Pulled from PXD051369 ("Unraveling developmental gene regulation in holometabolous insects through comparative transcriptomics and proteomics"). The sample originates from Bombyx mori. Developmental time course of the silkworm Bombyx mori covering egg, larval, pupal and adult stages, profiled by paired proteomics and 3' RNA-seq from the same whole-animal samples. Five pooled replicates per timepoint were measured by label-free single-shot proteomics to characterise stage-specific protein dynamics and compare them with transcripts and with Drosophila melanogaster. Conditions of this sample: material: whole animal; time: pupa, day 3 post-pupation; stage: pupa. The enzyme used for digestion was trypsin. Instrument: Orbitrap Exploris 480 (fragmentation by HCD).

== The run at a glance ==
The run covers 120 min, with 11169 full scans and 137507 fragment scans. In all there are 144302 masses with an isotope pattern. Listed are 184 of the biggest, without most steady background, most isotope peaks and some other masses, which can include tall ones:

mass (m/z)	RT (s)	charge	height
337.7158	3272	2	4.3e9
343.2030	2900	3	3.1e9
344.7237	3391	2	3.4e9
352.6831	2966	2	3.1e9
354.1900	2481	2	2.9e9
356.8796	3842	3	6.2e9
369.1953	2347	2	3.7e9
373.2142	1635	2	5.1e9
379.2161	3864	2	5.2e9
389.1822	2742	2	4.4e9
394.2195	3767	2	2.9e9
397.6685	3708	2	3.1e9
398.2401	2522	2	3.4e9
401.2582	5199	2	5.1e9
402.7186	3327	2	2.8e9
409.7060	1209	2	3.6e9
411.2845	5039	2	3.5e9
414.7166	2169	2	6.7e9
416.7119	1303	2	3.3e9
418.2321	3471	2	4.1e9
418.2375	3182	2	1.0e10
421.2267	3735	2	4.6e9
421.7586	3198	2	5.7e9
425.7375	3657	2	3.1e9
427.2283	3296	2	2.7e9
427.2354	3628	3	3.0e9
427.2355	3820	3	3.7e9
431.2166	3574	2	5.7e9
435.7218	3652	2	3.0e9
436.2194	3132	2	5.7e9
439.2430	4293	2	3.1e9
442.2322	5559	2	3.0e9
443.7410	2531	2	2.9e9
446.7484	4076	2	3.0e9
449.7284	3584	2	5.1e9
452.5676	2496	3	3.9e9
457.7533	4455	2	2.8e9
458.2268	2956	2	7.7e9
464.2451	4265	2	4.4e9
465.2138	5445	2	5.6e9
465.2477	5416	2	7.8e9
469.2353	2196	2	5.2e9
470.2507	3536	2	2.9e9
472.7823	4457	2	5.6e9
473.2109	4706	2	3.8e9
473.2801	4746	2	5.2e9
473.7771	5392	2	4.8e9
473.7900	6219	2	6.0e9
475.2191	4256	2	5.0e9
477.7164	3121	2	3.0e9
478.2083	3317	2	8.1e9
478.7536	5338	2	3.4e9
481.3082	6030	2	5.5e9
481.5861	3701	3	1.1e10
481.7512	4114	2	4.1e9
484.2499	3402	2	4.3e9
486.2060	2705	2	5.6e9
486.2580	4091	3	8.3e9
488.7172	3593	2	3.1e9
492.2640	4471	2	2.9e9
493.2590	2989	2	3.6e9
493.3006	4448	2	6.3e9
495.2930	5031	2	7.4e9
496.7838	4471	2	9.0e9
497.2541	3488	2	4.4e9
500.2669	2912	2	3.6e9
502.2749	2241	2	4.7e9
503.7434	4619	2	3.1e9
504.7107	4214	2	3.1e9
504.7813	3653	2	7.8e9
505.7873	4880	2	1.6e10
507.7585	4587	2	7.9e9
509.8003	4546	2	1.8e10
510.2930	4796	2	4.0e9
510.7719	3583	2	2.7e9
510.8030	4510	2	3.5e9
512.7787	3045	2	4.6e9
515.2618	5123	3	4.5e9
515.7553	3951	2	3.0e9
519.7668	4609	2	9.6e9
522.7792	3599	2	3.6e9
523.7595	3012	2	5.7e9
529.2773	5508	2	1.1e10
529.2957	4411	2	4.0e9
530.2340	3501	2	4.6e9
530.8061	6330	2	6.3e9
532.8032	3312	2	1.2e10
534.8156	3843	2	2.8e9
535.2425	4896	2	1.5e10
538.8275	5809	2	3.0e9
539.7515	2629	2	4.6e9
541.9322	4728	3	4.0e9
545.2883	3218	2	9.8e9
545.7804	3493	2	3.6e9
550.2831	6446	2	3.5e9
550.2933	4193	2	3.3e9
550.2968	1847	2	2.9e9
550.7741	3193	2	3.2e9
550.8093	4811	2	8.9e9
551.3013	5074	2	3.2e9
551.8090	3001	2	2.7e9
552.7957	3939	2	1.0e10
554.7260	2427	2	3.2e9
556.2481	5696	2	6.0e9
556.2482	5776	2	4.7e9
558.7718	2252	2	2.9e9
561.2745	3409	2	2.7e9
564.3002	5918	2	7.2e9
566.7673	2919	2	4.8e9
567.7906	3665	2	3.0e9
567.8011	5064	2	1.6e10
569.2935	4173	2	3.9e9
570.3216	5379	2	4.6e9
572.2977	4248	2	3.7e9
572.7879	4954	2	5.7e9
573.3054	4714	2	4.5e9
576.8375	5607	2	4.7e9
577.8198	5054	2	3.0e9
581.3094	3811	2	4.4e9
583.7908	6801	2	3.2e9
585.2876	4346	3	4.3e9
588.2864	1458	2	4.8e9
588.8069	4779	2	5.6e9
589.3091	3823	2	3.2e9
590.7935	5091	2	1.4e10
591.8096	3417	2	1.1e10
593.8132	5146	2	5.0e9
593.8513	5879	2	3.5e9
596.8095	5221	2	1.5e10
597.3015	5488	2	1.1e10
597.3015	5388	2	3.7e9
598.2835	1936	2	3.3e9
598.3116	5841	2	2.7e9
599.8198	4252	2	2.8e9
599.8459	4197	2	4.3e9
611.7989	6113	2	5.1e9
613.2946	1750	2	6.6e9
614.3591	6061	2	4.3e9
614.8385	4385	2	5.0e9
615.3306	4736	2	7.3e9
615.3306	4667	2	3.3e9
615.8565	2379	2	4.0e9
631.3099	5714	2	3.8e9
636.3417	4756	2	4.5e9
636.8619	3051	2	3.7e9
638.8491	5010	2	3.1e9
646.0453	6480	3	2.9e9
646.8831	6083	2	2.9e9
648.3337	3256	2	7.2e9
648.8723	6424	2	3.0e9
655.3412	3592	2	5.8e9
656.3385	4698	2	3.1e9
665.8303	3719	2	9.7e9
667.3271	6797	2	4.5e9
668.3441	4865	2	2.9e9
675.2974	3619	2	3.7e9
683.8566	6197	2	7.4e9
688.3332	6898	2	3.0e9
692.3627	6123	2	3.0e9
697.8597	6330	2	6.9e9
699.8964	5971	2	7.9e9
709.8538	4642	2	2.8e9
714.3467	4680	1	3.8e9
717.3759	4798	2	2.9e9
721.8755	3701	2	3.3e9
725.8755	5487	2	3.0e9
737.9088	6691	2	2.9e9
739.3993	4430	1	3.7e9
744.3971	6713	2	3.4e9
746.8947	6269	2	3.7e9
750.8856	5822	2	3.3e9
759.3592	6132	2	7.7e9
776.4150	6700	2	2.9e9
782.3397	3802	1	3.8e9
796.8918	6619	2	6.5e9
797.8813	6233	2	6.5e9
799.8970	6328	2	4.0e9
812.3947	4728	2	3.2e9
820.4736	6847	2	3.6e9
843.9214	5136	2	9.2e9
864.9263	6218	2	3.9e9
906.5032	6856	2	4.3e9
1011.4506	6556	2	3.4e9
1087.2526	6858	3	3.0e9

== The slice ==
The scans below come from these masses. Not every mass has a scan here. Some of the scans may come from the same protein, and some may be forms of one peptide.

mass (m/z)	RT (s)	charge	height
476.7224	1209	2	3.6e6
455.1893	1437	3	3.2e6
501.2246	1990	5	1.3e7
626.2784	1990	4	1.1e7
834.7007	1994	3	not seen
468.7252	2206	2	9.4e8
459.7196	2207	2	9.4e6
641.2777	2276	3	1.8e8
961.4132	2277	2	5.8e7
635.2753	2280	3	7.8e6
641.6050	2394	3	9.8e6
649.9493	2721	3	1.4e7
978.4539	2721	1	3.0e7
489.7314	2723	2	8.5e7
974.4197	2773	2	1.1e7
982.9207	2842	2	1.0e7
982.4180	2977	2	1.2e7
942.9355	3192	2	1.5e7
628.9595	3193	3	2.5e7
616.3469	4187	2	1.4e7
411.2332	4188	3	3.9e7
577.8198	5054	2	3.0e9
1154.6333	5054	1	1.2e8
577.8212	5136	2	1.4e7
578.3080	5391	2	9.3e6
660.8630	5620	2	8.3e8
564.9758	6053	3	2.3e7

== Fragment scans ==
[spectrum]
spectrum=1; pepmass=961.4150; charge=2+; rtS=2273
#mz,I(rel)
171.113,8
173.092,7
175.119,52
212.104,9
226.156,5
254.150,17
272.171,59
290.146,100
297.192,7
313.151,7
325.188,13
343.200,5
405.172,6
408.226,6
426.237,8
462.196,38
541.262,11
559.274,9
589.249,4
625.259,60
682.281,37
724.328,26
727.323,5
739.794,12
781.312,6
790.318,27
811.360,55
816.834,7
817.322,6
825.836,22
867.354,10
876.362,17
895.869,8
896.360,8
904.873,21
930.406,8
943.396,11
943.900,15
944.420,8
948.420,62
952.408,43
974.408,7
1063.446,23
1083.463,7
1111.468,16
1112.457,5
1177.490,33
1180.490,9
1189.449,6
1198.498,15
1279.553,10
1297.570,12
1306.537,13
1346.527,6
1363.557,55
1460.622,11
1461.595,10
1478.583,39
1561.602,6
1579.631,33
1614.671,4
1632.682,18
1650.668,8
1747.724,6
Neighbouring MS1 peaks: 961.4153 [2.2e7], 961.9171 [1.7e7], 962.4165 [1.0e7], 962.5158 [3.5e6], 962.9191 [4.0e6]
Peak identities:
175.119,y(1)
290.146,y(2)
405.172,y(3)
462.196,y(4)
625.259,y(5)
724.328,y(6)
811.360,y(7)
948.420,y(8)
1063.446,y(9)
1177.490,y(10)
589.249,y(10) 2+
1306.537,y(11)
1363.557,y(12)
682.281,y(12) 2+
1478.583,y(13)
739.794,y(13) 2+
1579.631,y(14)
790.318,y(14) 2+
1650.668,y(15)
825.836,y(15) 2+
876.362,y(16) 2+
904.873,y(17) 2+
171.113,b(2)
343.200,b(4)
559.274,b(6)
974.408,b(10)
1111.468,b(11)
1198.498,b(12)
1297.570,b(13)
1460.622,b(14)
1632.682,b(16)
1747.724,b(17)
930.406,y(8)-H2O
1346.527,y(12)-NH3
781.312,y(14)-H2O 2+
817.322,y(15)-NH3 2+
867.354,y(16)-H2O 2+
895.869,y(17)-H2O 2+
896.360,y(17)-NH3 2+
254.150,b(3)-H2O
325.188,b(4)-H2O
426.237,b(5)-H2O
541.262,b(6)-H2O
727.323,b(8)-H2O
1180.490,b(12)-H2O
1279.553,b(13)-H2O
1614.671,b(16)-H2O
952.408,p-H2O 2+
173.092,int. TA
Sequence: LGTATDGENDHSVYGDDR - secure, 99%
From: 30K protein 8 (100146102, H9J4M4)

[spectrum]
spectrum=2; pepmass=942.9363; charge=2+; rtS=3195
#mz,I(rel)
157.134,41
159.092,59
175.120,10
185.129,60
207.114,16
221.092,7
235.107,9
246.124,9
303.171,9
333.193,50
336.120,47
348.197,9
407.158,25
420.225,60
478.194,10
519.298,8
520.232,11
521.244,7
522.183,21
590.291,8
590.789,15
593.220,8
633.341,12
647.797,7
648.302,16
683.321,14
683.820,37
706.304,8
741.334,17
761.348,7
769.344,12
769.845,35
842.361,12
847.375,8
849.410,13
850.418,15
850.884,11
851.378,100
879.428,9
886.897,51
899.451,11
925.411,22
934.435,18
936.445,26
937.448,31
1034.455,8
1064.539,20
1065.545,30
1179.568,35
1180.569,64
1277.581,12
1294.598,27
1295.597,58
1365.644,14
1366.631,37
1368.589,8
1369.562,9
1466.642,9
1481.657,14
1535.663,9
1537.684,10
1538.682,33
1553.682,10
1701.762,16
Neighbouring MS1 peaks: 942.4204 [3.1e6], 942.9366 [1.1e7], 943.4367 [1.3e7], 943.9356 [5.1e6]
Peak identities:
333.193,y(2)
420.225,y(3)
519.298,y(4)
633.341,y(5)
849.410,y(7)
936.445,y(8)
1064.539,y(9)
1179.568,y(10)
590.291,y(10) 2+
1294.598,y(11)
647.797,y(11) 2+
1365.644,y(12)
683.321,y(12) 2+
1537.684,y(14)
769.344,y(14) 2+
850.884,y(15) 2+
185.129,b(2)
348.197,b(3)
520.232,b(5)
706.304,b(7)
1277.581,y(11)-NH3
842.361,y(15)-NH3 2+
1535.663,b(15)-NH3
157.134,a(2)
934.435,p-NH3 2+
207.114,int. AY-CO
221.092,int. YG
235.107,int. AY
336.120,int. YGD
407.158,int. AYGD
159.092,immonium W
937.448,y(8) isotope
Sequence: IAYGDAN[Deamidated]DKSSENVSWK - secure, 99%
From: 30K protein 8 (100146102, H9J4M4)

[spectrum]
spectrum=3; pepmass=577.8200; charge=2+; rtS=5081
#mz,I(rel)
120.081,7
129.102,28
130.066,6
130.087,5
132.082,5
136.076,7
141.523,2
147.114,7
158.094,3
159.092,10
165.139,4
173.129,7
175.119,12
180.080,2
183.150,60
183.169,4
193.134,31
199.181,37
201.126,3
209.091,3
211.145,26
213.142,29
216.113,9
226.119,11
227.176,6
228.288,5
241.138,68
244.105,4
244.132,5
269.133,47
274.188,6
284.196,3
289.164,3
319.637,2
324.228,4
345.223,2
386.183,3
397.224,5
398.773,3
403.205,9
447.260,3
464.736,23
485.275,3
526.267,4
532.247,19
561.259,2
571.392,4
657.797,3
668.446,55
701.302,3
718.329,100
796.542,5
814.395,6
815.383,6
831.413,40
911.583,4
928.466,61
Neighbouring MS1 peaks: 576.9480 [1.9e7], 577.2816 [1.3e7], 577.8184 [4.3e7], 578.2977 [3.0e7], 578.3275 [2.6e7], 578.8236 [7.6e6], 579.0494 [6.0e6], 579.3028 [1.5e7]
Peak identities:
175.119,y(1)
289.164,y(2)
403.205,y(3)
532.247,y(4)
718.329,y(5)
831.413,y(6)
928.466,y(7)
464.736,y(7) 2+
227.176,b(2)
324.228,b(3)
158.094,y(1)-NH3
386.183,y(3)-NH3
701.302,y(5)-NH3
199.181,a(2)
183.150,int. IP-CO
211.145,int. IP
397.224,int. PLW
526.267,int. PLWE
159.092,immonium W
Sequence: LIPLWENNR - secure, 99%
From: 30K protein 8 (100146102, H9J4M4)

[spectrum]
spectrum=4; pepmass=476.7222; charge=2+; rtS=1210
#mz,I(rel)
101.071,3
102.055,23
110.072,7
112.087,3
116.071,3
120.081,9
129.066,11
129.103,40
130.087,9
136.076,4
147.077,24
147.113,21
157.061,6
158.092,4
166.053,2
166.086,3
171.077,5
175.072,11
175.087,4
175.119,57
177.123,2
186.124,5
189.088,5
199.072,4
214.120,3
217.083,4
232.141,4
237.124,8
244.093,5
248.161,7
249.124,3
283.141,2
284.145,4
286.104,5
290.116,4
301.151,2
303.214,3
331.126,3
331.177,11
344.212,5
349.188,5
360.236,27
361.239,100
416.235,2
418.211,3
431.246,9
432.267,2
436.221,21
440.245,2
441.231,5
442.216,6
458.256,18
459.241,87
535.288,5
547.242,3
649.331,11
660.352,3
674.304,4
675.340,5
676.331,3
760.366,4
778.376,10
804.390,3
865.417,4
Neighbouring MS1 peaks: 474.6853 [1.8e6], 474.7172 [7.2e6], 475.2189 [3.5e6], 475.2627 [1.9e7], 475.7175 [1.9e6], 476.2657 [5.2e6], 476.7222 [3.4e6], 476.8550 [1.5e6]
Peak identities:
147.113,y(1)
349.188,y(2)
436.221,y(3)
535.288,y(4)
649.331,y(5)
778.376,y(6)
175.072,b(2)
129.103,y(1)-H2O
130.087,y(1)-NH3
331.177,y(2)-H2O
418.211,y(3)-H2O
760.366,y(6)-H2O
157.061,b(2)-H2O
286.104,b(3)-H2O
147.077,a(2)
283.141,int. NVS-H2O
301.151,int. NVS
331.126,int. SEN
102.055,immonium E
Sequence: SSENVSW[Oxidation]K - probable, 90%
From: 30K protein 8 (100146102, H9J4M4)

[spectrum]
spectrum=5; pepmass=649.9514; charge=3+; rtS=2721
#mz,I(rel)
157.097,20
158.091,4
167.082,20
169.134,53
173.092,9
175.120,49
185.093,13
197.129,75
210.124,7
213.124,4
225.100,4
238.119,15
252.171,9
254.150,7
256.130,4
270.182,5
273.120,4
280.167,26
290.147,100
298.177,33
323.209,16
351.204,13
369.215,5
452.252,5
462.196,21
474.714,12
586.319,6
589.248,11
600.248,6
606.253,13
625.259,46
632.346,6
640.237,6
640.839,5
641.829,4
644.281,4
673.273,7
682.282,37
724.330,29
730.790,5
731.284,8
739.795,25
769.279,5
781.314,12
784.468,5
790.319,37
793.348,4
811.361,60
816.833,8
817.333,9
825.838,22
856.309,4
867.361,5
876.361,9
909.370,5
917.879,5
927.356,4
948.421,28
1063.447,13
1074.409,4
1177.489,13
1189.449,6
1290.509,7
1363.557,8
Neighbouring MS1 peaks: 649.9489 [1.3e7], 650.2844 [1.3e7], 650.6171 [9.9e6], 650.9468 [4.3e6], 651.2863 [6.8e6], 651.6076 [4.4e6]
Relative to scan 1, the neutral mass is about 26.02 Da heavier. Recurring here: scan 1's y(10), y(10) 2+, y(12), y(12) 2+, y(13) 2+, y(14) 2+, y(15) 2+ and y(16) 2+. Shifted by that mass: scan 1's b(2) to 197.129, b(4) to 369.215.
Peak identities:
175.120,y(1)
290.147,y(2)
462.196,y(4)
625.259,y(5)
724.330,y(6)
811.361,y(7)
948.421,y(8)
474.714,y(8) 2+
1063.447,y(9)
1177.489,y(10)
589.248,y(10) 2+
1363.557,y(12)
682.282,y(12) 2+
739.795,y(13) 2+
790.319,y(14) 2+
825.838,y(15) 2+
876.361,y(16) 2+
197.129,b(2)
298.177,b(3)
369.215,b(4)
158.091,y(1)-NH3
273.120,y(2)-NH3
793.348,y(7)-H2O
673.273,y(12)-H2O 2+
730.790,y(13)-H2O 2+
731.284,y(13)-NH3 2+
781.314,y(14)-H2O 2+
816.833,y(15)-H2O 2+
867.361,y(16)-H2O 2+
280.167,b(3)-H2O
351.204,b(4)-H2O
452.252,b(5)-H2O
169.134,a(2)
270.182,a(3)
644.281,p-NH3 3+
173.092,int. TA
225.100,int. HS
817.333,y(15)-H2O 2+ isotope
Sequence: [Delta:H(2)C(2)]-LGTATDGENDHSVYGDDR - favoured, 80%
From: 30K protein 8 (100146102, H9J4M4), if the peptide is right

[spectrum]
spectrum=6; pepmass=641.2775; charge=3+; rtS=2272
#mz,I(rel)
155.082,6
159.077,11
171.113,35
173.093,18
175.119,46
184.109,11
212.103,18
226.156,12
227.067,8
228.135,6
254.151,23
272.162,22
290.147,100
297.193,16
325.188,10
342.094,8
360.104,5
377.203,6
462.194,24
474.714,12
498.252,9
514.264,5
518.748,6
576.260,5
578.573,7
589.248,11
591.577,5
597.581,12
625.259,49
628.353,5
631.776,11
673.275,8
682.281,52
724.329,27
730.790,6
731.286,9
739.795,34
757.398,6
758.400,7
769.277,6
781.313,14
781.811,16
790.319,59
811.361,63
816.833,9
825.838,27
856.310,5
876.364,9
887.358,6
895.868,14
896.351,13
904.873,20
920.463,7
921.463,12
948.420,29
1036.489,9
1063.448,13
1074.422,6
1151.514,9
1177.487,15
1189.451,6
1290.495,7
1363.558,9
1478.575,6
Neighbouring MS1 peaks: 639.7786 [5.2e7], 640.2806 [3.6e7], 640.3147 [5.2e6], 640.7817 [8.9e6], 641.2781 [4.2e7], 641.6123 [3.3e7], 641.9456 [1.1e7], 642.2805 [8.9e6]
Same neutral mass as scan 1, at another charge and at about the same time. Recurring here: scan 1's y(12), y(12) 2+, y(13), y(13) 2+, y(14) 2+, y(15) 2+, y(16) 2+ and y(17) 2+.
Peak identities:
175.119,y(1)
290.147,y(2)
462.194,y(4)
625.259,y(5)
724.329,y(6)
811.361,y(7)
948.420,y(8)
474.714,y(8) 2+
1063.448,y(9)
1177.487,y(10)
589.248,y(10) 2+
1363.558,y(12)
682.281,y(12) 2+
1478.575,y(13)
739.795,y(13) 2+
790.319,y(14) 2+
825.838,y(15) 2+
876.364,y(16) 2+
904.873,y(17) 2+
171.113,b(2)
272.162,b(3)
673.275,y(12)-H2O 2+
730.790,y(13)-H2O 2+
731.286,y(13)-NH3 2+
781.313,y(14)-H2O 2+
781.811,y(14)-NH3 2+
895.868,y(17)-H2O 2+
896.351,y(17)-NH3 2+
254.151,b(3)-H2O
325.188,b(4)-H2O
155.082,int. TA-H2O
159.077,int. GT
173.093,int. TA
Sequence: LGTATDGENDHSVYGDDR - secure, 99%
From: 30K protein 8 (100146102, H9J4M4)

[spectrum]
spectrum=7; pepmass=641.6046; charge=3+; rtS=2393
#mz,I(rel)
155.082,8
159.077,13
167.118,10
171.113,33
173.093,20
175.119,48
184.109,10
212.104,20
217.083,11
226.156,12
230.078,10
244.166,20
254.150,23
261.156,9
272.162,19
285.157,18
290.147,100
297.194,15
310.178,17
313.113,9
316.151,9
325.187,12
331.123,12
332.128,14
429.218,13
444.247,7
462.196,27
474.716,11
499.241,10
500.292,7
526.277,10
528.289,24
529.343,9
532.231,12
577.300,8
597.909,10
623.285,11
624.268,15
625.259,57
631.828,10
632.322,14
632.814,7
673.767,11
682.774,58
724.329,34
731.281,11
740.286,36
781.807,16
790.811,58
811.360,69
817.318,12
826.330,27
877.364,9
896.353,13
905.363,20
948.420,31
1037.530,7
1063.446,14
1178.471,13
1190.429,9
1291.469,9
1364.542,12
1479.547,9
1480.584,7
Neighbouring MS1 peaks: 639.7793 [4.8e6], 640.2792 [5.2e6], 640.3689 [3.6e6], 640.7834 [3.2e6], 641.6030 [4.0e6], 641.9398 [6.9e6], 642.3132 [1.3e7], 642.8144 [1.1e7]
Against scan 1, this peptide measures about 0.98 Da heavier. Recurring here: that scan's y(1), y(2), y(4), y(5), y(6), y(7), y(8) and y(9). Moved by the same mass, divided by the ion's charge: that scan's y(10) to 1178.471, y(12) to 1364.542, y(12) 2+ to 682.774, y(13) 2+ to 740.286, y(14) 2+ to 790.811.
Peak identities:
175.119,y(1)
290.147,y(2)
462.196,y(4)
625.259,y(5)
724.329,y(6)
811.360,y(7)
948.420,y(8)
474.716,y(8) 2+
1063.446,y(9)
532.231,y(9) 2+
1178.471,y(10)
1364.542,y(12)
682.774,y(12) 2+
740.286,y(13) 2+
790.811,y(14) 2+
826.330,y(15) 2+
905.363,y(17) 2+
171.113,b(2)
272.162,b(3)
444.247,b(5)
673.767,y(12)-H2O 2+
731.281,y(13)-H2O 2+
781.807,y(14)-H2O 2+
896.353,y(17)-H2O 2+
254.150,b(3)-H2O
325.187,b(4)-H2O
244.166,a(3)
155.082,int. TA-H2O
159.077,int. GT
173.093,int. TA
217.083,int. TD
Sequence: LGTATDGEN[Deamidated]DHSVYGDDR - secure, 99%
From: 30K protein 8 (100146102, H9J4M4)

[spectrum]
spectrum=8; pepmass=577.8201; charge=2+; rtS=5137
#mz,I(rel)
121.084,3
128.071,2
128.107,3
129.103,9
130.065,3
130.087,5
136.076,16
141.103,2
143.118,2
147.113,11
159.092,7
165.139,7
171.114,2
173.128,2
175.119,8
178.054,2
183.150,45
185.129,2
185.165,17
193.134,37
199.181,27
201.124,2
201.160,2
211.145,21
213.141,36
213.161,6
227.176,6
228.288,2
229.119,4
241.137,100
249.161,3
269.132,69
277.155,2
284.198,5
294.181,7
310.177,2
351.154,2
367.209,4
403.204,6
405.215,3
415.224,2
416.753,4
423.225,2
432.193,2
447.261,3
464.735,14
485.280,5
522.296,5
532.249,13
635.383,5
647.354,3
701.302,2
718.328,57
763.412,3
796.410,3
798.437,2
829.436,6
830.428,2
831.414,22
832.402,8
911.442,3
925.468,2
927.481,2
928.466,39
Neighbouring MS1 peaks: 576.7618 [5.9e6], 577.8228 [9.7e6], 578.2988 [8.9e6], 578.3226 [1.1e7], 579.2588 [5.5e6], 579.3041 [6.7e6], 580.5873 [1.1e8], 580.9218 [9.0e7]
The same precursor as scan 3. Shared peaks include that scan's b(2), y(1), y(3), y(4), y(5), y(6), y(7) and y(7) 2+.
Peak identities:
175.119,y(1)
403.204,y(3)
532.249,y(4)
718.328,y(5)
831.414,y(6)
928.466,y(7)
464.735,y(7) 2+
227.176,b(2)
701.302,y(5)-NH3
351.154,y(5)-NH3 2+
911.442,y(7)-NH3
199.181,a(2)
159.092,immonium W
Sequence: LIPLWENNR - secure, 99%
From: 30K protein 8 (100146102, H9J4M4)

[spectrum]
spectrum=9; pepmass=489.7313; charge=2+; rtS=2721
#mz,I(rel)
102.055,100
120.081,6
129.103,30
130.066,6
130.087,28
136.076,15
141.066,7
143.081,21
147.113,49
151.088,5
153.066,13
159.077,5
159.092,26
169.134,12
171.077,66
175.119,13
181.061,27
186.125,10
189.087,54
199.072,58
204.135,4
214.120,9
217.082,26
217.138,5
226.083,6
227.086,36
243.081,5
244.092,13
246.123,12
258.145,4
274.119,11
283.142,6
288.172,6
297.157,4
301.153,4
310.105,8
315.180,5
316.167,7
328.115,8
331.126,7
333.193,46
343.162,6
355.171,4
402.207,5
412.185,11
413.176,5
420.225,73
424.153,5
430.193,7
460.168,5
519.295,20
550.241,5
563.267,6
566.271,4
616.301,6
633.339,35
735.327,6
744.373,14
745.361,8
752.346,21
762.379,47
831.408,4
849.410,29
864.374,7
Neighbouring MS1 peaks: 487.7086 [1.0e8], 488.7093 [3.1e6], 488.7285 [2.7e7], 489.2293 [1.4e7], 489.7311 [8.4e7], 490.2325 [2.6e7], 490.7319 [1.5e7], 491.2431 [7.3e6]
Relative to scan 2, the neutral mass is about 906.41 Da lighter. Recurring here: scan 2's y(2), y(3), y(4), y(5) and y(7).
Peak identities:
147.113,y(1)
333.193,y(2)
420.225,y(3)
519.295,y(4)
633.339,y(5)
762.379,y(6)
849.410,y(7)
217.082,b(2)
460.168,b(4)
129.103,y(1)-H2O
130.087,y(1)-NH3
315.180,y(2)-H2O
316.167,y(2)-NH3
744.373,y(6)-H2O
831.408,y(7)-H2O
199.072,b(2)-H2O
328.115,b(3)-H2O
102.055,a(1)
189.087,a(2)
186.125,int. NV-CO
214.120,int. NV
226.083,int. EN-H2O
244.092,int. EN
246.123,int. SW-CO
274.119,int. SW
283.142,int. NVS-H2O
301.153,int. NVS
331.126,int. SEN
343.162,int. ENV
430.193,int. SENV
159.092,immonium W
Sequence: [Acetyl]-SSENVSWK - probable, 90%
From: 30K protein 8 (100146102, H9J4M4)

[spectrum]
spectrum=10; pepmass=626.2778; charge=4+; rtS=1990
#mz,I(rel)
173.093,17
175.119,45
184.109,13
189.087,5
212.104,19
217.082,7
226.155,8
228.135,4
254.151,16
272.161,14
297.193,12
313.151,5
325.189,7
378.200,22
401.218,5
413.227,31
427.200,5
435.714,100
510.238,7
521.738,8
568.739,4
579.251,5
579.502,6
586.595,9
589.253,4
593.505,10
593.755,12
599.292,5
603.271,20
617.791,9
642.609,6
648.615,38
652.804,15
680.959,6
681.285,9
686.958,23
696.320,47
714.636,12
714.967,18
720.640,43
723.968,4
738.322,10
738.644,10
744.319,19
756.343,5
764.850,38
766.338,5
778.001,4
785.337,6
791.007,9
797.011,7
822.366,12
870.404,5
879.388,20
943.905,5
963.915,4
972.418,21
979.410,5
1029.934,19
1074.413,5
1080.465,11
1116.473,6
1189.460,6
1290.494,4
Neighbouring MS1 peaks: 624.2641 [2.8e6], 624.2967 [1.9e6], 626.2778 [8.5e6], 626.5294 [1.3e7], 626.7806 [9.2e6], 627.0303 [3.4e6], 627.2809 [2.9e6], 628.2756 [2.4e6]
Compared with scan 1, the neutral mass is about 580.27 Da heavier. Recurring here: that scan's y(1). Moved by the same mass, divided by the ion's charge: scan 1's y(10) 2+ to 879.388 (y(15) 2+ here), y(12) 2+ to 972.418 (y(17) 2+ here), y(13) 2+ to 1029.934 (y(18) 2+ here), y(14) 2+ to 1080.465 (y(19) 2+ here).
Peak identities:
175.119,y(1)
413.227,y(3)
599.292,y(5)
378.200,y(6) 2+
435.714,y(7) 2+
521.738,y(9) 2+
603.271,y(10) 2+
652.804,y(11) 2+
696.320,y(12) 2+
764.850,y(13) 2+
510.238,y(13) 3+
822.366,y(14) 2+
879.388,y(15) 2+
586.595,y(15) 3+
943.905,y(16) 2+
972.418,y(17) 2+
648.615,y(17) 3+
1029.934,y(18) 2+
686.958,y(18) 3+
1080.465,y(19) 2+
720.640,y(19) 3+
744.319,y(20) 3+
778.001,y(21) 3+
797.011,y(22) 3+
272.161,b(3)
427.200,y(7)-NH3 2+
756.343,y(13)-NH3 2+
254.151,b(3)-H2O
325.189,b(4)-H2O
979.410,b(19)-NH3 2+
173.093,int. TA
189.087,int. TD-CO
217.082,int. TD
Sequence: LGTATDGENDHSVYGDDRADTHR - secure, 99%
From: 30K protein 8 (100146102, H9J4M4)

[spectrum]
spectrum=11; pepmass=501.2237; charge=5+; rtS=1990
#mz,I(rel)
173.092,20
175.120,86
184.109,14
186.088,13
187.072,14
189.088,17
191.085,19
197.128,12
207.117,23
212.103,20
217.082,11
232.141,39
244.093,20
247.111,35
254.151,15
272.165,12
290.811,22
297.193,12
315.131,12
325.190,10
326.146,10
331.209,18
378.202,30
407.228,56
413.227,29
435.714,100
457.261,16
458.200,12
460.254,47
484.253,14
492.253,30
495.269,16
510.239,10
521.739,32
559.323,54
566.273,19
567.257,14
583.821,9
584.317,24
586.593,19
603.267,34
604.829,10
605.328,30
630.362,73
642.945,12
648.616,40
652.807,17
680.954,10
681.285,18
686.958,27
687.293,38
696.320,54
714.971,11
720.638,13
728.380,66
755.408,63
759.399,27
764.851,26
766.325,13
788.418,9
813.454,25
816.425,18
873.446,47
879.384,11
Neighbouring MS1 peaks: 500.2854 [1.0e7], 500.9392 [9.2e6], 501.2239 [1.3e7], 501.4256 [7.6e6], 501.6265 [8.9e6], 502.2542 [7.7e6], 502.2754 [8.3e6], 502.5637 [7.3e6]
The same neutral mass as scan 10, at another charge and at about the same time. Shared peaks include that scan's y(12) 2+, y(13) 2+, y(13) 3+, y(15) 2+, y(15) 3+, y(17) 3+, y(18) 3+ and y(19) 3+.
Peak identities:
175.120,y(1)
413.227,y(3)
207.117,y(3) 2+
378.202,y(6) 2+
435.714,y(7) 2+
290.811,y(7) 3+
521.739,y(9) 2+
603.267,y(10) 2+
652.807,y(11) 2+
696.320,y(12) 2+
764.851,y(13) 2+
510.239,y(13) 3+
879.384,y(15) 2+
586.593,y(15) 3+
648.616,y(17) 3+
686.958,y(18) 3+
720.638,y(19) 3+
272.165,b(3)
254.151,b(3)-H2O
325.190,b(4)-H2O
458.200,int. DDRA
687.293,y(18) 3+ isotope
Sequence: LGTATDGENDHSVYGDDRADTHR - secure, 99%
From: 30K protein 8 (100146102, H9J4M4)

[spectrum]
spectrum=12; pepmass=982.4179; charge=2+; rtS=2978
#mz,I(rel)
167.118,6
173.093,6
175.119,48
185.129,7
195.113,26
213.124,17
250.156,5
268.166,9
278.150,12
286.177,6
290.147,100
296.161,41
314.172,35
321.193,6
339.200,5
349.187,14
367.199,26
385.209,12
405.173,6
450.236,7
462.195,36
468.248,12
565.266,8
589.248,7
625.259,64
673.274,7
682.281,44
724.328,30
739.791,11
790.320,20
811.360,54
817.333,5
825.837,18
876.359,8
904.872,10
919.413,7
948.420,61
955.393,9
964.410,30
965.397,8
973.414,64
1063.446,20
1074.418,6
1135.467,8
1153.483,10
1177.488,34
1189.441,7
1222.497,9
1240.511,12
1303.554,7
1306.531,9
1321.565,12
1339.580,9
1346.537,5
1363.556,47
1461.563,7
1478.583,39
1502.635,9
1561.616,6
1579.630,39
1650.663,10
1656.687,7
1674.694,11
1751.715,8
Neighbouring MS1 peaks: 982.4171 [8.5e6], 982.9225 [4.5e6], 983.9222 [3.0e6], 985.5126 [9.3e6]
Relative to scan 1, the neutral mass is about 42.01 Da heavier. Shared peaks include that scan's y(13), y(13) 2+, y(14), y(14) 2+, y(15), y(15) 2+, y(16) 2+ and y(17) 2+. Moved by the same mass: scan 1's b(2) to 213.124, b(4) to 385.209, b(11) to 1153.483, b(12) to 1240.511, b(13) to 1339.580.
Peak identities:
175.119,y(1)
290.147,y(2)
405.173,y(3)
462.195,y(4)
625.259,y(5)
724.328,y(6)
811.360,y(7)
948.420,y(8)
1063.446,y(9)
1177.488,y(10)
589.248,y(10) 2+
1306.531,y(11)
1363.556,y(12)
682.281,y(12) 2+
1478.583,y(13)
739.791,y(13) 2+
1579.630,y(14)
790.320,y(14) 2+
1650.663,y(15)
825.837,y(15) 2+
1751.715,y(16)
876.359,y(16) 2+
904.872,y(17) 2+
213.124,b(2)
314.172,b(3)
385.209,b(4)
1153.483,b(11)
1240.511,b(12)
1339.580,b(13)
1502.635,b(14)
1674.694,b(16)
1346.537,y(12)-NH3
673.274,y(12)-H2O 2+
1461.563,y(13)-NH3
1561.616,y(14)-H2O
195.113,b(2)-H2O
296.161,b(3)-H2O
367.199,b(4)-H2O
468.248,b(5)-H2O
1135.467,b(11)-H2O
1222.497,b(12)-H2O
1321.565,b(13)-H2O
1656.687,b(16)-H2O
185.129,a(2)
286.177,a(3)
973.414,p-H2O 2+
173.093,int. TA
Sequence: [Acetyl]-LGTATDGENDHSVYGDDR - favoured, 80%
From: 30K protein 8 (100146102, H9J4M4), if the peptide is right

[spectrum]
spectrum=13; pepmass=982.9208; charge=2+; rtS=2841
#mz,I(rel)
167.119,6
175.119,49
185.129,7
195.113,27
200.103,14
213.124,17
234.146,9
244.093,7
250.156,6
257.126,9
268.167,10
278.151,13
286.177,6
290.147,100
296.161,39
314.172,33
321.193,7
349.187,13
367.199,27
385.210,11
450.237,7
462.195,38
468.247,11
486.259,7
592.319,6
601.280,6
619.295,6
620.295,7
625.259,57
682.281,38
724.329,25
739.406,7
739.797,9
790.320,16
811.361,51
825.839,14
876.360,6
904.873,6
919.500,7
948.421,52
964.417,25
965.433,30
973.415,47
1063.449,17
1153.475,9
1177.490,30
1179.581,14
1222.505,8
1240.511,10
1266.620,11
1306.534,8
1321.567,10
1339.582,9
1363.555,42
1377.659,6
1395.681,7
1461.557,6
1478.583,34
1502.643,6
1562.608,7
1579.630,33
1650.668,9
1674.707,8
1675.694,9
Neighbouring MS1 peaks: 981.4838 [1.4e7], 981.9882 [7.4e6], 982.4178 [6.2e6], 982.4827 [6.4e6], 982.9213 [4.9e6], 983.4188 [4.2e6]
Compared with scan 1, this peptide measures about 43.01 Da heavier. The peaks in common include that scan's y(13), y(13) 2+, y(14), y(14) 2+, y(15), y(15) 2+, y(16) 2+ and y(17) 2+. Shifted by that mass: that scan's b(16) to 1675.694.
Peak identities:
175.119,y(1)
290.147,y(2)
462.195,y(4)
625.259,y(5)
724.329,y(6)
811.361,y(7)
948.421,y(8)
1063.449,y(9)
1177.490,y(10)
1306.534,y(11)
1363.555,y(12)
682.281,y(12) 2+
1478.583,y(13)
739.797,y(13) 2+
1579.630,y(14)
790.320,y(14) 2+
1650.668,y(15)
825.839,y(15) 2+
876.360,y(16) 2+
904.873,y(17) 2+
1675.694,b(16)
1461.557,y(13)-NH3
1562.608,y(14)-NH3
244.093,int. EN
Sequence: [Carbamyl]-LGTATDGENDHSVYGDDR - favoured, 80%
From: 30K protein 8 (100146102, H9J4M4), if the peptide is right

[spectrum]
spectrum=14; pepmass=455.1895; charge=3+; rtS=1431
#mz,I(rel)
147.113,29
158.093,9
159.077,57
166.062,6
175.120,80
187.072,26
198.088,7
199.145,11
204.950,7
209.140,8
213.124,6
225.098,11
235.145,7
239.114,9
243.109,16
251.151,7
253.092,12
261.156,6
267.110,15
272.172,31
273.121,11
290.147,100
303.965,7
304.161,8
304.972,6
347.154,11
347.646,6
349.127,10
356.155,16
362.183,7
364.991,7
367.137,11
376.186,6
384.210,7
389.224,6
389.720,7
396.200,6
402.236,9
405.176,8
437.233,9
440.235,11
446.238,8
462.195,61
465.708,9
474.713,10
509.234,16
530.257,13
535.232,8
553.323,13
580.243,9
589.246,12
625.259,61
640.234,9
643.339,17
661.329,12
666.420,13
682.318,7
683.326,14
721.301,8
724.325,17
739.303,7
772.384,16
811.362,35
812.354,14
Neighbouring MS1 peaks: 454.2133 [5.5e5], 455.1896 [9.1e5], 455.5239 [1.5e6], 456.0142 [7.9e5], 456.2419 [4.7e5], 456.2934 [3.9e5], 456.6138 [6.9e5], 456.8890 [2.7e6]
Compared with scan 6, the neutral mass is about 558.26 Da lighter. Shared peaks include that scan's y(1), y(2), y(4), y(5), y(6), y(7), y(8) 2+ and y(10) 2+.
Peak identities:
175.120,y(1)
290.147,y(2)
405.176,y(3)
462.195,y(4)
625.259,y(5)
724.325,y(6)
811.362,y(7)
474.713,y(8) 2+
589.246,y(10) 2+
187.072,b(2)
640.234,b(6)
739.303,b(7)
158.093,y(1)-NH3
465.708,y(8)-H2O 2+
580.243,y(10)-H2O 2+
159.077,a(2)
273.121,a(3)
225.098,int. HS
253.092,int. DH
367.137,int. NDH
Sequence: GENDHSVYGDDR - secure, 99%
From: 30K protein 8 (100146102, H9J4M4)

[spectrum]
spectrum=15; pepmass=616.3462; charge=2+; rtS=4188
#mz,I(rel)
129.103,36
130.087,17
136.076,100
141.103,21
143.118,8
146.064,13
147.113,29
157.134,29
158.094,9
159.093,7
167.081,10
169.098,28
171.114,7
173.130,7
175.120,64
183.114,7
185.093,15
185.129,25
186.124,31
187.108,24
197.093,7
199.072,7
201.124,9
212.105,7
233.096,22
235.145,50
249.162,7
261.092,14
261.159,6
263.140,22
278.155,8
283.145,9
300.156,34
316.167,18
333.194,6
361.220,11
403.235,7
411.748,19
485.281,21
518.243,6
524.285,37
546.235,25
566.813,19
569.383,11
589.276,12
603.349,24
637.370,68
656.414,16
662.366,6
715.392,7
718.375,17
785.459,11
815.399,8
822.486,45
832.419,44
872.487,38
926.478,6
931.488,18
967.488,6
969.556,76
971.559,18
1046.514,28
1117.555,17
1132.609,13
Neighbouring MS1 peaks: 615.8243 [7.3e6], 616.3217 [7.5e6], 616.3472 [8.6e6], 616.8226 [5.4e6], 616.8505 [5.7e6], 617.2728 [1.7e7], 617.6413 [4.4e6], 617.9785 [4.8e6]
Peak identities:
175.120,y(1)
361.220,y(3)
524.285,y(4)
637.370,y(5)
822.486,y(6)
411.748,y(6) 2+
969.556,y(7)
485.281,y(7) 2+
1132.609,y(8)
566.813,y(8) 2+
263.140,b(2)
158.094,y(1)-NH3
403.235,y(6)-NH3 2+
235.145,a(2)
169.098,int. SV-H2O
187.108,int. SV
333.194,int. FK[Carbamidomethyl]
136.076,immonium Y
Sequence: VYFK[Carbamidomethyl]IYSVR - probable, 90%
From: 30K protein 8 (100146102, H9J4M4)

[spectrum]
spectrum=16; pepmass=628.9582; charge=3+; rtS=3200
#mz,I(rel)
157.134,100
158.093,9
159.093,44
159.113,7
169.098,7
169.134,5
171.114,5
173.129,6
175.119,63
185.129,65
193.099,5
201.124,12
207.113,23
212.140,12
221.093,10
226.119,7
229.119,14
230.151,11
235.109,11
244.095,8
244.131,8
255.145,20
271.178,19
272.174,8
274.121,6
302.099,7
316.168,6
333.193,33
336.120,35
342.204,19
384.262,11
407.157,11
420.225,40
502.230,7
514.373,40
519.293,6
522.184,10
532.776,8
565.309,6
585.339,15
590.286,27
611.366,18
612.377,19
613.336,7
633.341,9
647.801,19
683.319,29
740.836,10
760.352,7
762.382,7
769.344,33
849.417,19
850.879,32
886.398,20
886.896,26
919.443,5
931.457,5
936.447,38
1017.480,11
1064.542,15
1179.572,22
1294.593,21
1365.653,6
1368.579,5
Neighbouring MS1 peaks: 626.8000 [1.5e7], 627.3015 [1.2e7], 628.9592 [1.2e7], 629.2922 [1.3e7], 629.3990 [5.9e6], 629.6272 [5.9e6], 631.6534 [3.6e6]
The same neutral mass as scan 2, in a different charge state and at about the same time. Shared peaks include that scan's y(10), y(10) 2+, y(11), y(11) 2+, y(12), y(12) 2+, y(14) 2+ and y(15) 2+.
Peak identities:
333.193,y(2)
420.225,y(3)
519.293,y(4)
633.341,y(5)
762.382,y(6)
849.417,y(7)
936.447,y(8)
1064.542,y(9)
532.776,y(9) 2+
1179.572,y(10)
590.286,y(10) 2+
1294.593,y(11)
647.801,y(11) 2+
1365.653,y(12)
683.319,y(12) 2+
740.836,y(13) 2+
769.344,y(14) 2+
850.879,y(15) 2+
886.398,y(16) 2+
185.129,b(2)
316.168,y(2)-NH3
502.230,b(5)-H2O
157.134,a(2)
193.099,int. YG-CO
207.113,int. AY-CO
221.093,int. YG
235.109,int. AY
244.095,int. EN
244.131,int. DK
274.121,int. SW
302.099,int. DAN[Deamidated]
336.120,int. YGD
407.157,int. AYGD
159.093,immonium W
886.896,y(16) 2+ isotope
Sequence: IAYGDAN[Deamidated]DKSSENVSWK - secure, 99%
From: 30K protein 8 (100146102, H9J4M4)

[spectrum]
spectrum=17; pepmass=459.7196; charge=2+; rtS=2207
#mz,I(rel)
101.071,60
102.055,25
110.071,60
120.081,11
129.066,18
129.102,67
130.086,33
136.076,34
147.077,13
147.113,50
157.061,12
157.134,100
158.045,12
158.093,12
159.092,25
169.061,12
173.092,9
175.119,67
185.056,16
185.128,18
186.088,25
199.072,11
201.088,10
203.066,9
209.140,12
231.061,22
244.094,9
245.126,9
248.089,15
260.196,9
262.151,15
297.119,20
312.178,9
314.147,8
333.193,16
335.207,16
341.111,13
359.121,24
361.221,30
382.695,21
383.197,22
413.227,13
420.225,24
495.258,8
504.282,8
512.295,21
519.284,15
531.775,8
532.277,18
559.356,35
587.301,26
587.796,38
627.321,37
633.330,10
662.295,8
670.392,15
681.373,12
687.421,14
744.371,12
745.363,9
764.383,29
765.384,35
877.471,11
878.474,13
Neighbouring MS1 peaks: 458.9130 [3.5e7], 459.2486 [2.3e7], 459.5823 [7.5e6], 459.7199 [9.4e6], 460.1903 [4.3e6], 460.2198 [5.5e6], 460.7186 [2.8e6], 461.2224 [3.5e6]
Peak identities:
147.113,y(1)
333.193,y(2)
420.225,y(3)
633.330,y(5)
157.061,b(2)
129.102,y(1)-H2O
130.086,y(1)-NH3
744.371,y(6)-H2O
129.066,a(2)
102.055,immonium E
159.092,immonium W
Sequence: S[Dehydrated]SENVSWK - outside chance, 30%; or SS[Dehydrated]ENVSWK - outside chance, 30%; or SSE[Dehydrated]NVSWK - outside chance, 10%
From: 30K protein 8 (100146102, H9J4M4), if the peptide is right

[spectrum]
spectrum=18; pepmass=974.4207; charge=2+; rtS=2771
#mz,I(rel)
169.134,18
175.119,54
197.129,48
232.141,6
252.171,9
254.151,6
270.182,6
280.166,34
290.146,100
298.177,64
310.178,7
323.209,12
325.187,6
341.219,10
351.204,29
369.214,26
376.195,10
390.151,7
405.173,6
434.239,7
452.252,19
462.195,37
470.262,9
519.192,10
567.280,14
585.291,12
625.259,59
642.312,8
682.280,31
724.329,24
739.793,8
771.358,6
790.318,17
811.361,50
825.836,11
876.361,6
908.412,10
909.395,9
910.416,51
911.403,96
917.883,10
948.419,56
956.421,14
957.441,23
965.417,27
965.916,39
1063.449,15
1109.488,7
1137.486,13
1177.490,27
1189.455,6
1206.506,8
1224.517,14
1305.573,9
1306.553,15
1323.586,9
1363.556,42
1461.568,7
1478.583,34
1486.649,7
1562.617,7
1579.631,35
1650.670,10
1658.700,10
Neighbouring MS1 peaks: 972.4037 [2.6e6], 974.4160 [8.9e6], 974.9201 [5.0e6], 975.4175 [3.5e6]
Peak identities:
175.119,y(1)
290.146,y(2)
405.173,y(3)
462.195,y(4)
625.259,y(5)
724.329,y(6)
811.361,y(7)
948.419,y(8)
1063.449,y(9)
1177.490,y(10)
1363.556,y(12)
682.280,y(12) 2+
1478.583,y(13)
739.793,y(13) 2+
1579.631,y(14)
790.318,y(14) 2+
1650.670,y(15)
825.836,y(15) 2+
876.361,y(16) 2+
197.129,b(2)
298.177,b(3)
369.214,b(4)
470.262,b(5)
585.291,b(6)
642.312,b(7)
771.358,b(8)
1137.486,b(11)
1224.517,b(12)
1323.586,b(13)
1486.649,b(14)
1658.700,b(16)
1461.568,y(13)-NH3
1562.617,y(14)-NH3
280.166,b(3)-H2O
351.204,b(4)-H2O
452.252,b(5)-H2O
567.280,b(6)-H2O
1206.506,b(12)-H2O
1305.573,b(13)-H2O
169.134,a(2)
270.182,a(3)
341.219,a(4)
1109.488,a(11)
965.417,p-H2O 2+
965.916,p-NH3 2+
Sequence: [Delta:H(2)C(2)]-LGTATDGENDHSVYGDDR - uncertain, 40%
From: 30K protein 8 (100146102, H9J4M4), if the peptide is right

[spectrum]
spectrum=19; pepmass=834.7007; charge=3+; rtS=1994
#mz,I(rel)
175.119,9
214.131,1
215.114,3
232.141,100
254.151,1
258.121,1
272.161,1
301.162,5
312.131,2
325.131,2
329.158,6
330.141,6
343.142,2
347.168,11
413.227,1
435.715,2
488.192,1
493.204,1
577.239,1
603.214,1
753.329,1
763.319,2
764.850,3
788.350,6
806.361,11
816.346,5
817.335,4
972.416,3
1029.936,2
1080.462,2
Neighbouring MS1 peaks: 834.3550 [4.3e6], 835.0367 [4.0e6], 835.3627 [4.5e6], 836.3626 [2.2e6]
The same neutral mass as scan 10, at another charge and at about the same time. The peaks in common include scan 10's b(3), y(1), y(3), y(7) 2+, y(13) 2+, y(17) 2+, y(18) 2+ and y(19) 2+.
Peak identities:
175.119,y(1)
413.227,y(3)
435.715,y(7) 2+
764.850,y(13) 2+
972.416,y(17) 2+
1029.936,y(18) 2+
1080.462,y(19) 2+
272.161,b(3)
254.151,b(3)-H2O
Sequence: LGTATDGENDHSVYGDDRADTHR - probable, 90%
From: 30K protein 8 (100146102, H9J4M4)

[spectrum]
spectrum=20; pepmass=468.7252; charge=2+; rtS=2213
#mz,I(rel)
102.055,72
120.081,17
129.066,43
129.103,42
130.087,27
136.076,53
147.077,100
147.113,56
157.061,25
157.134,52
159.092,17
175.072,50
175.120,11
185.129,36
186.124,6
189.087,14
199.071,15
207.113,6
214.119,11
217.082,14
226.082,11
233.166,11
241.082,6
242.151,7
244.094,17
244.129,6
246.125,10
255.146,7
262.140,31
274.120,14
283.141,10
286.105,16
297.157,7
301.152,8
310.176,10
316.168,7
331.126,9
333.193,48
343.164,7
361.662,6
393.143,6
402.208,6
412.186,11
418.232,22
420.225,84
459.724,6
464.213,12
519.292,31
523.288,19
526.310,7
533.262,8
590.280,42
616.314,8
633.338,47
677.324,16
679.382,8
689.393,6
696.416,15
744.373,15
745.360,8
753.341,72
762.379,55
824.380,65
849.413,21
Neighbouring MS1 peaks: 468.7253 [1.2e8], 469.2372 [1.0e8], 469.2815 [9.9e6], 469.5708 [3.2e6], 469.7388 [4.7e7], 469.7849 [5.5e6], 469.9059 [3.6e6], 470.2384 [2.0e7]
Compared with scan 4, the neutral mass is about 15.99 Da lighter. The peaks in common include that scan's b(2) and y(1). Shifted by that mass: that scan's y(2) to 333.193, y(3) to 420.225, y(4) to 519.292, y(5) to 633.338, y(6) to 762.379.
Peak identities:
147.113,y(1)
333.193,y(2)
420.225,y(3)
519.292,y(4)
633.338,y(5)
762.379,y(6)
849.413,y(7)
175.072,b(2)
129.103,y(1)-H2O
130.087,y(1)-NH3
316.168,y(2)-NH3
616.314,y(5)-NH3
744.373,y(6)-H2O
745.360,y(6)-NH3
157.061,b(2)-H2O
286.105,b(3)-H2O
147.077,a(2)
459.724,p-H2O 2+
186.124,int. NV-CO
189.087,int. SE-CO
199.071,int. SE-H2O
214.119,int. NV
217.082,int. SE
226.082,int. EN-H2O
244.094,int. EN
246.125,int. SW-CO
274.120,int. SW
283.141,int. NVS-H2O
301.152,int. NVS
331.126,int. SEN
343.164,int. ENV
102.055,immonium E
159.092,immonium W
Sequence: SSENVSWK - secure, 99%
From: 30K protein 8 (100146102, H9J4M4)
Further peaks fit a co-eluting peptide: IAYGDGVDK, 2+, precursor 469.24. Ions: b(2) 185.129, y(2) 262.140, y(4) 418.232, y(5) 533.262, y(6) 590.280, y(7) 753.341, y(8) 824.380

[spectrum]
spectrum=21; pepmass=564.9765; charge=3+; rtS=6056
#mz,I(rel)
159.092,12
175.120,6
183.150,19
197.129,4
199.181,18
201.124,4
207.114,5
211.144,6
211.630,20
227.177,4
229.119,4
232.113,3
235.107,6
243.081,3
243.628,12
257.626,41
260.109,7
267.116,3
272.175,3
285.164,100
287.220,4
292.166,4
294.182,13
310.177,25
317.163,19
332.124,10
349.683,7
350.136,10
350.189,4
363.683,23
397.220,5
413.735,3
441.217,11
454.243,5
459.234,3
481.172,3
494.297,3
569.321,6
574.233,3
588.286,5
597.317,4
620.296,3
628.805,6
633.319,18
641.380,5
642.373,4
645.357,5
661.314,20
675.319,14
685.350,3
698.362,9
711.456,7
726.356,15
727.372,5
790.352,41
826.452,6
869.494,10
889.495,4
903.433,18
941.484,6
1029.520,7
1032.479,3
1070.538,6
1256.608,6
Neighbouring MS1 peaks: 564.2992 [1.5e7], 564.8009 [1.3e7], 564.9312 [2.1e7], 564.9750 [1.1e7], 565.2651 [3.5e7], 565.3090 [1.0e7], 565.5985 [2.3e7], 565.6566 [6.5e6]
Against scan 8, the neutral mass is about 538.28 Da heavier. Recurring here: scan 8's b(2). Shifted by that mass: that scan's y(3) to 941.484 (y(7) here), y(4) to 1070.538 (y(8) here), y(5) to 1256.608 (y(9) here).
Peak identities:
294.182,y(2)
826.452,y(6)
413.735,y(6) 2+
941.484,y(7)
1070.538,y(8)
1256.608,y(9)
628.805,y(9) 2+
685.350,y(10) 2+
227.177,b(2)
620.296,y(9)-NH3 2+
199.181,a(2)
159.092,immonium W
Sequence: LIPLWEN[Deamidated]NRVYFK - probable, 90%
From: 30K protein 8 (100146102, H9J4M4)

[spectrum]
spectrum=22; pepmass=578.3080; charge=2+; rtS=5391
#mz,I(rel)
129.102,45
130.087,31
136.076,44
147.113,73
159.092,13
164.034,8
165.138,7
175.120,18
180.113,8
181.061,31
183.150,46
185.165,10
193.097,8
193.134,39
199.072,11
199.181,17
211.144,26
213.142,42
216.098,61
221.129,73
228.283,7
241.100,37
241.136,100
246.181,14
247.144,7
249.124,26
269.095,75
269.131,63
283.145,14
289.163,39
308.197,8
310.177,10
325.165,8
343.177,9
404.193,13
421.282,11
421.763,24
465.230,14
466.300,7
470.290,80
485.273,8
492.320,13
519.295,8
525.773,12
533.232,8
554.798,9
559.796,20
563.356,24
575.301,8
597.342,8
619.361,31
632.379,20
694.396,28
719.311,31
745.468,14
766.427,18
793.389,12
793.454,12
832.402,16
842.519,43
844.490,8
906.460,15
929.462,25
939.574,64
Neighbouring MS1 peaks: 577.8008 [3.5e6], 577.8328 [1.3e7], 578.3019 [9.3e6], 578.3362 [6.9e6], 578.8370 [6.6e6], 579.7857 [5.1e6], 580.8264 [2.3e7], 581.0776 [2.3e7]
Against scan 8, the neutral mass is about 0.98 Da heavier. Shared peaks include scan 8's y(1). Moved by the same mass, divided by the ion's charge: that scan's y(4) to 533.232, y(5) to 719.311, y(6) to 832.402, y(7) to 929.462, y(7) 2+ to 465.230.
Peak identities:
175.120,y(1)
289.163,y(2)
404.193,y(3)
533.232,y(4)
719.311,y(5)
832.402,y(6)
929.462,y(7)
465.230,y(7) 2+
199.181,a(2)
159.092,immonium W
Sequence: LIPLWEN[Deamidated]NR - probable, 85%
From: 30K protein 8 (100146102, H9J4M4)

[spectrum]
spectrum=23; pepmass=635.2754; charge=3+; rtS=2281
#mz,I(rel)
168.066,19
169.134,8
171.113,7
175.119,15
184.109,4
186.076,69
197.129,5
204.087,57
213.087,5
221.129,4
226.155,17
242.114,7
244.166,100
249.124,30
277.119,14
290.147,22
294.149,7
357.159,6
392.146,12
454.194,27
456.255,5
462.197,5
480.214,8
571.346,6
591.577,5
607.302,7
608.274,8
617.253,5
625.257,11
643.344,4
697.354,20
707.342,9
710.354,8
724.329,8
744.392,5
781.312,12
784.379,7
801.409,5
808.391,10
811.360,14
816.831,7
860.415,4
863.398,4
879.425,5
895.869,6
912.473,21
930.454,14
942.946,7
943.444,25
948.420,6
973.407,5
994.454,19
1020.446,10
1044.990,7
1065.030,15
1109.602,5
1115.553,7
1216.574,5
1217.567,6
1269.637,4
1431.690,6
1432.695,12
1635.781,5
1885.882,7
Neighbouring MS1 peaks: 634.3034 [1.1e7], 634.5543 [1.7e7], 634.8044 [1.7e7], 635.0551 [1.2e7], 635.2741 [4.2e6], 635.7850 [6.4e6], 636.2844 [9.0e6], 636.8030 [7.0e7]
Peak identities:
175.119,y(1)
290.147,y(2)
462.197,y(4)
625.257,y(5)
724.329,y(6)
811.360,y(7)
948.420,y(8)
781.312,y(14) 2+
816.831,y(15) 2+
895.869,y(17) 2+
171.113,b(2)
244.166,a(3)
Sequence: LGTATD[Dehydrated]GENDHSVYGDDR - outside chance, 25%; or LGTATDGEND[Dehydrated]HSVYGDDR - outside chance, 25%; or LGTAT[Dehydrated]DGENDHSVYGDDR - outside chance, 25%; or LGTATDGE[Dehydrated]NDHSVYGDDR - outside chance, 10%
From: 30K protein 8 (100146102, H9J4M4)

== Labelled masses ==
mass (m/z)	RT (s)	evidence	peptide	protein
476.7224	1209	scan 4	SSENVSW[Oxidation]K	30K protein 8 (H9J4M4)
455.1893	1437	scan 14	GENDHSVYGDDR	30K protein 8 (H9J4M4)
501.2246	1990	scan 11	LGTATDGENDHSVYGDDRADTHR	30K protein 8 (H9J4M4)
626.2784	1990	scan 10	LGTATDGENDHSVYGDDRADTHR	30K protein 8 (H9J4M4)
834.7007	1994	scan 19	LGTATDGENDHSVYGDDRADTHR	30K protein 8 (H9J4M4)
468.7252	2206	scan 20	SSENVSWK	30K protein 8 (H9J4M4)
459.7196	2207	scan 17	S[Dehydrated]SENVSWK (only a guess)	30K protein 8 (H9J4M4), if the peptide is right
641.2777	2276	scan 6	LGTATDGENDHSVYGDDR	30K protein 8 (H9J4M4)
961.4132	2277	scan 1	LGTATDGENDHSVYGDDR	30K protein 8 (H9J4M4)
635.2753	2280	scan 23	LGTATD[Dehydrated]GENDHSVYGDDR (site uncertain)	30K protein 8 (H9J4M4)
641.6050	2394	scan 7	LGTATDGEN[Deamidated]DHSVYGDDR	30K protein 8 (H9J4M4)
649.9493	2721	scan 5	[Delta:H(2)C(2)]-LGTATDGENDHSVYGDDR (uncertain)	30K protein 8 (H9J4M4), if the peptide is right
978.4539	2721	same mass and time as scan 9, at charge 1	[Acetyl]-SSENVSWK	30K protein 8 (H9J4M4)
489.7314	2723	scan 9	[Acetyl]-SSENVSWK	30K protein 8 (H9J4M4)
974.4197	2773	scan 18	[Delta:H(2)C(2)]-LGTATDGENDHSVYGDDR (only a guess)	30K protein 8 (H9J4M4), if the peptide is right
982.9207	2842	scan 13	[Carbamyl]-LGTATDGENDHSVYGDDR (uncertain)	30K protein 8 (H9J4M4), if the peptide is right
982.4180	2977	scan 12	[Acetyl]-LGTATDGENDHSVYGDDR (uncertain)	30K protein 8 (H9J4M4), if the peptide is right
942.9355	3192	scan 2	IAYGDAN[Deamidated]DKSSENVSWK	30K protein 8 (H9J4M4)
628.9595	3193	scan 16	IAYGDAN[Deamidated]DKSSENVSWK	30K protein 8 (H9J4M4)
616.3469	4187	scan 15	VYFK[Carbamidomethyl]IYSVR	30K protein 8 (H9J4M4)
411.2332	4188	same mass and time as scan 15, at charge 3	VYFK[Carbamidomethyl]IYSVR	30K protein 8 (H9J4M4)
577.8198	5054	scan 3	LIPLWENNR	30K protein 8 (H9J4M4)
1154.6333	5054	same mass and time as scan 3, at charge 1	LIPLWENNR	30K protein 8 (H9J4M4)
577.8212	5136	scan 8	LIPLWENNR	30K protein 8 (H9J4M4)
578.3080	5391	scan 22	LIPLWEN[Deamidated]NR	30K protein 8 (H9J4M4)
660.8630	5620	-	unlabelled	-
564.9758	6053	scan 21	LIPLWEN[Deamidated]NRVYFK	30K protein 8 (H9J4M4)

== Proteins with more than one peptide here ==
- Scans 1, 2, 3, 4, 6, 7, 8, 9, 10, 11, 14, 15, 16, 19, 20, 21, 22 and 23: 8 peptides of 30K protein 8 (100146102, H9J4M4). These scans cover residues 136-170 and 177-199 of its 262 residues. Scans 5, 12, 13, 17 and 18 may belong here too.